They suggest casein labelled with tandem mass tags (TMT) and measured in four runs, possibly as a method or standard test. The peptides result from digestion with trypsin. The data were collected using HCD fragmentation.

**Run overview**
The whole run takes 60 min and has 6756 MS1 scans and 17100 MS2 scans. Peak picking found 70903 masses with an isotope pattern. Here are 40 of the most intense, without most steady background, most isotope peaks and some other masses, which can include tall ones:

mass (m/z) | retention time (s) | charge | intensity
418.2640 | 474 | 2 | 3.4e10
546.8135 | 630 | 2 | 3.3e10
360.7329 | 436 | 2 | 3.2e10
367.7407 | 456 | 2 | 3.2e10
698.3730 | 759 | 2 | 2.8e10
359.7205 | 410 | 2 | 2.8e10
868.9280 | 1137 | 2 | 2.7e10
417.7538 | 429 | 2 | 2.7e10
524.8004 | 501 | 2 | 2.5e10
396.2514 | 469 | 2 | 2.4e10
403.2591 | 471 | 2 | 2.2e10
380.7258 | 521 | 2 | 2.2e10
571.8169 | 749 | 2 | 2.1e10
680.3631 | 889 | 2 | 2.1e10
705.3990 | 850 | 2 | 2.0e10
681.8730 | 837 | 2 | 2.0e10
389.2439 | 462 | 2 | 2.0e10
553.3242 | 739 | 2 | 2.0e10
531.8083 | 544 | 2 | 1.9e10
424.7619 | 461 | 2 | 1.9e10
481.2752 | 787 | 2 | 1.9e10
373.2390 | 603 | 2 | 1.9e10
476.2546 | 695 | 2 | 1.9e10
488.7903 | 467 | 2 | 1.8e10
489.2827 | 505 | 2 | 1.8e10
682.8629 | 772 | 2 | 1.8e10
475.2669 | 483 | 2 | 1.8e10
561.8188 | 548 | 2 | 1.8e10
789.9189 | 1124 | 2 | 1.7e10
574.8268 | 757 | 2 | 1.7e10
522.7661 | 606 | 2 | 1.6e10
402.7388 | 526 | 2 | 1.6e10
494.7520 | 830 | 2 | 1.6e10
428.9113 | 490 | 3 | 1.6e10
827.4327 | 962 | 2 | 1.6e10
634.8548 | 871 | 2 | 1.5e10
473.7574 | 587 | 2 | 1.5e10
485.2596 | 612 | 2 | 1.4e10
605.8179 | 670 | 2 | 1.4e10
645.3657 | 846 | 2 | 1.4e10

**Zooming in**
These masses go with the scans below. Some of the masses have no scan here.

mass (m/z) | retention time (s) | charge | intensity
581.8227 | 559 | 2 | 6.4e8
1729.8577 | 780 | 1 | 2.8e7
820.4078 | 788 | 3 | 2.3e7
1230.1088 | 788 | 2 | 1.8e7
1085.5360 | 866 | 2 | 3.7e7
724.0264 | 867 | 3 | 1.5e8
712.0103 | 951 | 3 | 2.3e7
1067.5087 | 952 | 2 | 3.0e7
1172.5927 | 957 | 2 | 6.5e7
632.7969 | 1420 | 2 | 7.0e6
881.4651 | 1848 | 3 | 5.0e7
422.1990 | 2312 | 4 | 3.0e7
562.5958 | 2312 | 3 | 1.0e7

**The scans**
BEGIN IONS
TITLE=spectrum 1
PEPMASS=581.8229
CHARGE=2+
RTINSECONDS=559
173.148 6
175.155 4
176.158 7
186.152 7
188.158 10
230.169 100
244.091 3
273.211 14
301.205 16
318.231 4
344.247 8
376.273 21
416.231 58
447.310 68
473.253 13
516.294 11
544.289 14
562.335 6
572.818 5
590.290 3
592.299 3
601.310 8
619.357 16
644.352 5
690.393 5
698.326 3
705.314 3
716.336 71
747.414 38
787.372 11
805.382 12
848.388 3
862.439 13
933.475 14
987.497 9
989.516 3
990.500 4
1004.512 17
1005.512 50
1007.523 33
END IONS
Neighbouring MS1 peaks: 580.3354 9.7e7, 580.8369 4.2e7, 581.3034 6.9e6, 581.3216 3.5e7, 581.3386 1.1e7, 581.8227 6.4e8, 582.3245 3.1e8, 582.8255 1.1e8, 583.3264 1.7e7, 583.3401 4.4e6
Top candidate: [TMT6plex]-ADGAGDAK[TMT6plex]
Probability correct: 99%
Lower-ranked matches: none found
Interpreted peaks: 230.169 is tag ion, 244.091 is int DGA, 273.211 is a(1), 301.205 is b(1), 376.273 is y(1), 416.231 is b(2), 447.310 is y(2), 473.253 is b(3), 516.294 is a(4), 544.289 is b(4), 562.335 is y(3), 572.818 is prec-H2O^2, 601.310 is b(5), 619.357 is y(4), 690.393 is y(5), 698.326 is b(6)-H2O, 716.336 is b(6), 747.414 is y(6), 787.372 is b(7), 862.439 is y(7)

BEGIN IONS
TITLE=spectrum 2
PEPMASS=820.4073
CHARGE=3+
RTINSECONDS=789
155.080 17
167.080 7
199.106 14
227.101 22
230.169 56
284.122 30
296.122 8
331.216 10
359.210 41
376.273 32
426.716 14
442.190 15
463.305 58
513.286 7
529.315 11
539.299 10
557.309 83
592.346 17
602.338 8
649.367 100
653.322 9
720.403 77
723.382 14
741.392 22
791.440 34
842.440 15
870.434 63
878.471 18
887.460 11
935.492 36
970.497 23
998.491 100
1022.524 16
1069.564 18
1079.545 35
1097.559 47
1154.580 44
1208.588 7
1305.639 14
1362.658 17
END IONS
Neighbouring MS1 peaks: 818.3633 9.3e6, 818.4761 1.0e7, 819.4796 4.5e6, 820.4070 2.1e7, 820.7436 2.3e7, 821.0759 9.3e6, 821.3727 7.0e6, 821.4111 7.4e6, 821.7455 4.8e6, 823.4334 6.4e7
Top candidate: [TMT6plex]-EPTPSEQVGPEGSGSAAGESK[TMT6plex]
Probability correct: 99%
Lower-ranked matches: none found
Interpreted peaks: 155.080 is int GP, 199.106 is int PT, 227.101 is int PE, 230.169 is tag ion, 284.122 is int GPE, 331.216 is a(1), 359.210 is b(1), 376.273 is y(1), 442.190 is int PSEQ, 463.305 is y(2), 529.315 is a(3), 539.299 is b(3)-H2O, 557.309 is b(3), 592.346 is y(3), 649.367 is y(4), 653.322 is y(12)^2, 720.403 is y(5), 723.382 is b(5)-H2O, 741.392 is b(5), 791.440 is y(6), 842.440 is a(6), 870.434 is b(6), 878.471 is y(7), 935.492 is y(8), 970.497 is a(7), 998.491 is b(7), 1022.524 is y(9), 1069.564 is a(8), 1079.545 is y(10), 1097.559 is b(8), 1154.580 is b(9), 1208.588 is y(11), 1305.639 is y(12), 1362.658 is y(13)

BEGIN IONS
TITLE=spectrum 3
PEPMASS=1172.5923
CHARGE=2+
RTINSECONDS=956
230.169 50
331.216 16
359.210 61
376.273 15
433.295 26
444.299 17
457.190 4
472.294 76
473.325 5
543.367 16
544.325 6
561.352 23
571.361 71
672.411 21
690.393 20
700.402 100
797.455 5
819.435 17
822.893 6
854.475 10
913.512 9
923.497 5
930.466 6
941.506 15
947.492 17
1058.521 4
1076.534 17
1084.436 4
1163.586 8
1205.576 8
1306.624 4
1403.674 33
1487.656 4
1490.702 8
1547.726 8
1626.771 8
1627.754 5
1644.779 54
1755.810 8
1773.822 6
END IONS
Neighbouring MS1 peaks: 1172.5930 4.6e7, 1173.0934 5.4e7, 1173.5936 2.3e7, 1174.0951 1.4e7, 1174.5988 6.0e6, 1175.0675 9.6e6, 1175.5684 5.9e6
Top candidate: [TMT6plex]-ELVEPGSPTEEQEEQGK[TMT6plex]
Probability correct: 99%
Lower-ranked matches: none found
Interpreted peaks: 230.169 is tag ion, 331.216 is a(1), 359.210 is b(1), 376.273 is y(1), 433.295 is y(2), 444.299 is a(2), 457.190 is int PTEE, 472.294 is b(2), 543.367 is a(3), 544.325 is y(3)-NH3, 561.352 is y(3), 571.361 is b(3), 672.411 is a(4), 690.393 is y(4), 700.402 is b(4), 797.455 is b(5), 819.435 is y(5), 822.893 is y(13)^2, 854.475 is b(6), 913.512 is a(7), 923.497 is b(7)-H2O, 930.466 is y(6)-NH3, 941.506 is b(7), 947.492 is y(6), 1058.521 is y(7)-H2O, 1076.534 is y(7), 1163.586 is prec-H2O^2, 1205.576 is y(8), 1306.624 is y(9), 1403.674 is y(10), 1490.702 is y(11), 1547.726 is y(12), 1626.771 is y(13)-H2O, 1627.754 is y(13)-NH3, 1644.779 is y(13), 1755.810 is y(14)-H2O, 1773.822 is y(14)

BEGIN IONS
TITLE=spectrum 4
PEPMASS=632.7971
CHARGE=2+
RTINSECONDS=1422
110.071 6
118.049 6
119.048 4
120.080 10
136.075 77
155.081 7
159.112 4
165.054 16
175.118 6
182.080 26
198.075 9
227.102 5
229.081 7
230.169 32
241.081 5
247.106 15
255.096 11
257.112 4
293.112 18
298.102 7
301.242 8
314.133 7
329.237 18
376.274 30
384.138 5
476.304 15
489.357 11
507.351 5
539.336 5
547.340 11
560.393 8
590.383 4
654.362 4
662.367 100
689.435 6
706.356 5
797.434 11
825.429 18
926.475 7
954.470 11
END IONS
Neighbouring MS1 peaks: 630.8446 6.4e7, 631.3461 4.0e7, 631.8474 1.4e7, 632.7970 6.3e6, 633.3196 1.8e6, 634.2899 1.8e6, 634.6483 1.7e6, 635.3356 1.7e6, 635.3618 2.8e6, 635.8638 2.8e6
Top candidate: [TMT6plex]-VFADYEEY
Probability correct: 99%
Lower-ranked matches: none found
Interpreted peaks: 120.080 is immonium F, 136.075 is immonium Y, 182.080 is y(1), 230.169 is tag ion, 293.112 is y(2)-H2O, 301.242 is a(1), 329.237 is b(1), 476.304 is b(2), 547.340 is b(3), 662.367 is b(4), 797.434 is a(5), 825.429 is b(5), 926.475 is a(6), 954.470 is b(6)

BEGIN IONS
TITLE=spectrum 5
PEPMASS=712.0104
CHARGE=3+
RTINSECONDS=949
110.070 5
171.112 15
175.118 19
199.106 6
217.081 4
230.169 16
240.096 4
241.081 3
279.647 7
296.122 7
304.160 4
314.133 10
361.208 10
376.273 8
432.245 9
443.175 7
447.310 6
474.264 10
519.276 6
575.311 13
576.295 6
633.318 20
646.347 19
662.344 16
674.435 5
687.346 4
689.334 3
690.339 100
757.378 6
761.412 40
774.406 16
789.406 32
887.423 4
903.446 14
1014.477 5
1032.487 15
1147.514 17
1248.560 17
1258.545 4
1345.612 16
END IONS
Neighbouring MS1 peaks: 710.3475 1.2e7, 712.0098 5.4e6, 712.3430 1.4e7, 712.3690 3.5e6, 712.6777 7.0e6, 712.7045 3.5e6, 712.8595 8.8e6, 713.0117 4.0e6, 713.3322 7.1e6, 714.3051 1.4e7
Top candidate: [TMT6plex]-MASGGGVPTDEEQATGLER
Probability correct: 99%
Lower-ranked matches: none found
Interpreted peaks: 171.112 is int GL, 175.118 is y(1), 199.106 is int PT, 217.081 is int TD, 230.169 is tag ion, 279.647 is y(5)-NH3^2, 296.122 is int PTD-H2O, 304.160 is y(2), 314.133 is int PTD, 361.208 is b(1), 432.245 is b(2), 443.175 is int PTDE, 474.264 is y(4), 519.276 is b(3), 575.311 is y(5), 576.295 is b(4), 633.318 is b(5), 646.347 is y(6), 662.344 is a(6), 690.339 is b(6), 757.378 is y(7)-NH3, 761.412 is a(7), 774.406 is y(7), 789.406 is b(7), 903.446 is y(8), 1014.477 is y(9)-H2O, 1032.487 is y(9), 1147.514 is y(10), 1248.560 is y(11), 1345.612 is y(12)

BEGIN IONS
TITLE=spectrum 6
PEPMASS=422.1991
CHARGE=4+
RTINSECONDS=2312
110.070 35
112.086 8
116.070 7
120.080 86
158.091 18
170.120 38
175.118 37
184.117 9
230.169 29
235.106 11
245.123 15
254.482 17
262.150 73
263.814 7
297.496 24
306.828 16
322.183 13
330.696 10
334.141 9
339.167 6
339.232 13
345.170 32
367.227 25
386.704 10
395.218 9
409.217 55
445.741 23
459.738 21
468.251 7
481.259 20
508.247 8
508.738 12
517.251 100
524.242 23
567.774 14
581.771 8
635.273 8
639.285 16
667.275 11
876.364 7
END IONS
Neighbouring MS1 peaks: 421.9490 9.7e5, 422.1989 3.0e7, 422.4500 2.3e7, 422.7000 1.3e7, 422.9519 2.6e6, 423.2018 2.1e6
Top candidate: [TMT6plex]-HHREEDEDFSR
Probability correct: 99%
Lower-ranked matches: none found
Interpreted peaks: 110.070 is immonium H, 112.086 is immonium R-NH3, 120.080 is immonium F, 158.091 is y(1)-NH3, 175.118 is y(1), 184.117 is b(1)^2, 230.169 is tag ion, 235.106 is int FS, 245.123 is y(2)-NH3, 262.150 is y(2), 263.814 is b(4)^3, 306.828 is b(5)^3, 322.183 is b(3)-NH3^2, 330.696 is b(3)^2, 339.232 is a(1), 345.170 is b(6)^3, 367.227 is b(1), 386.704 is b(4)-NH3^2, 395.218 is b(4)^2, 409.217 is y(3), 459.738 is b(5)^2, 508.247 is b(6)-H2O^2, 508.738 is b(6)-NH3^2, 517.251 is b(6)^2, 524.242 is y(4), 581.771 is b(7)^2, 635.273 is y(5)-H2O, 639.285 is b(8)^2

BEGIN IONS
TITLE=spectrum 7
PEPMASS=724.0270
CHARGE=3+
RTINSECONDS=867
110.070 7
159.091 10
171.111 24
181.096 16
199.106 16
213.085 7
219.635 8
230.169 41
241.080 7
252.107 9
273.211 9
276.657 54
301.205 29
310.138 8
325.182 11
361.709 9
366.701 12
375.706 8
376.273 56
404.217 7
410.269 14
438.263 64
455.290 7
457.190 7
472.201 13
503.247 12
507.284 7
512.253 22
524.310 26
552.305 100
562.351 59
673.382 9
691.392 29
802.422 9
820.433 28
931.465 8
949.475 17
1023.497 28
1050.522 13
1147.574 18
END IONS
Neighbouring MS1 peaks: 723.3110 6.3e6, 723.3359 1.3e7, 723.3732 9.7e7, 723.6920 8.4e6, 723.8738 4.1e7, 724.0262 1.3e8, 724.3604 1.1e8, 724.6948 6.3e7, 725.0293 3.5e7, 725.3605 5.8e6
Top candidate: [TMT6plex]-AHNPTGTDPTEEEWK[TMT6plex]
Probability correct: 99%
Lower-ranked matches: none found
Interpreted peaks: 110.070 is immonium H, 159.091 is immonium W, 171.111 is int PT-CO, 181.096 is int PT-H2O, 199.106 is int PT, 213.085 is int DP, 219.635 is b(2)^2, 230.169 is tag ion, 252.107 is int HN, 273.211 is a(1), 276.657 is b(3)^2, 301.205 is b(1), 325.182 is b(4)^2, 366.701 is b(5)-H2O^2, 375.706 is b(5)^2, 376.273 is y(1), 404.217 is b(6)^2, 410.269 is a(2), 438.263 is b(2), 457.190 is int PTEE, 472.201 is int PTGTD, 503.247 is b(8)-H2O^2, 512.253 is b(8)^2, 524.310 is a(3), 552.305 is b(3), 562.351 is y(2), 673.382 is y(3)-H2O, 691.392 is y(3), 802.422 is y(4)-H2O, 820.433 is y(4), 931.465 is y(5)-H2O, 949.475 is y(5), 1023.497 is b(8), 1050.522 is y(6), 1147.574 is y(7)

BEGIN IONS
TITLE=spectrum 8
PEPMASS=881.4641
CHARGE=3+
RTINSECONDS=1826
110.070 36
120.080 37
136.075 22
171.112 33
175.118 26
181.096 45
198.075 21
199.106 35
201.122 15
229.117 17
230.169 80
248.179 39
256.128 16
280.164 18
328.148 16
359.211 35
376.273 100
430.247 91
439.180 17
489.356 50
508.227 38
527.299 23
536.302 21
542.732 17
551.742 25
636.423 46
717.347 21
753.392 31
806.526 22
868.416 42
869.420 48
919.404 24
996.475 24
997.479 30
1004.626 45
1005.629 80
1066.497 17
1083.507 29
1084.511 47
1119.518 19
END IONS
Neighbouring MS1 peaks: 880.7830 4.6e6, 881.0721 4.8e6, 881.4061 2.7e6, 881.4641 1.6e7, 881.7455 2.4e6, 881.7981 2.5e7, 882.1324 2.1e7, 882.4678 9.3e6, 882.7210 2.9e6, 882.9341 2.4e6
Top candidate: [TMT6plex]-EAPPEDQSPTVEEPTGLFLK[TMT6plex]
Probability correct: 99%
Lower-ranked matches: none found
Interpreted peaks: 120.080 is immonium F, 171.112 is int GL, 181.096 is int PT-H2O, 199.106 is int PT, 201.122 is int TV, 229.117 is int VE, 230.169 is tag ion, 256.128 is int PTG, 328.148 is int EPT, 359.211 is b(1), 376.273 is y(1), 430.247 is b(2), 439.180 is int PPED, 489.356 is y(2), 527.299 is b(3), 636.423 is y(3), 753.392 is b(5), 806.526 is y(5), 868.416 is b(6), 996.475 is b(7), 997.479 is b(7) iso1, 1004.626 is y(7), 1083.507 is b(8)

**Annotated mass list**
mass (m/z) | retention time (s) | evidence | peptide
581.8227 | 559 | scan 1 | [TMT6plex]-ADGAGDAK[TMT6plex]
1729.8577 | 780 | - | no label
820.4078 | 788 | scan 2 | [TMT6plex]-EPTPSEQVGPEGSGSAAGESK[TMT6plex]
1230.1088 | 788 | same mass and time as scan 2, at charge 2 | [TMT6plex]-EPTPSEQVGPEGSGSAAGESK[TMT6plex]
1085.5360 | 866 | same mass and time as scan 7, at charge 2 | [TMT6plex]-AHNPTGTDPTEEEWK[TMT6plex]
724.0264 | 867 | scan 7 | [TMT6plex]-AHNPTGTDPTEEEWK[TMT6plex]
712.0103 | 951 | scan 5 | [TMT6plex]-MASGGGVPTDEEQATGLER
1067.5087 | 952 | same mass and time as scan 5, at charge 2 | [TMT6plex]-MASGGGVPTDEEQATGLER
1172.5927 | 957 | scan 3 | [TMT6plex]-ELVEPGSPTEEQEEQGK[TMT6plex]
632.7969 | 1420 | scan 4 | [TMT6plex]-VFADYEEY
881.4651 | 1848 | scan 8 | [TMT6plex]-EAPPEDQSPTVEEPTGLFLK[TMT6plex]
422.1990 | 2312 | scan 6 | [TMT6plex]-HHREEDEDFSR
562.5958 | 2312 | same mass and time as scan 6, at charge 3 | [TMT6plex]-HHREEDEDFSR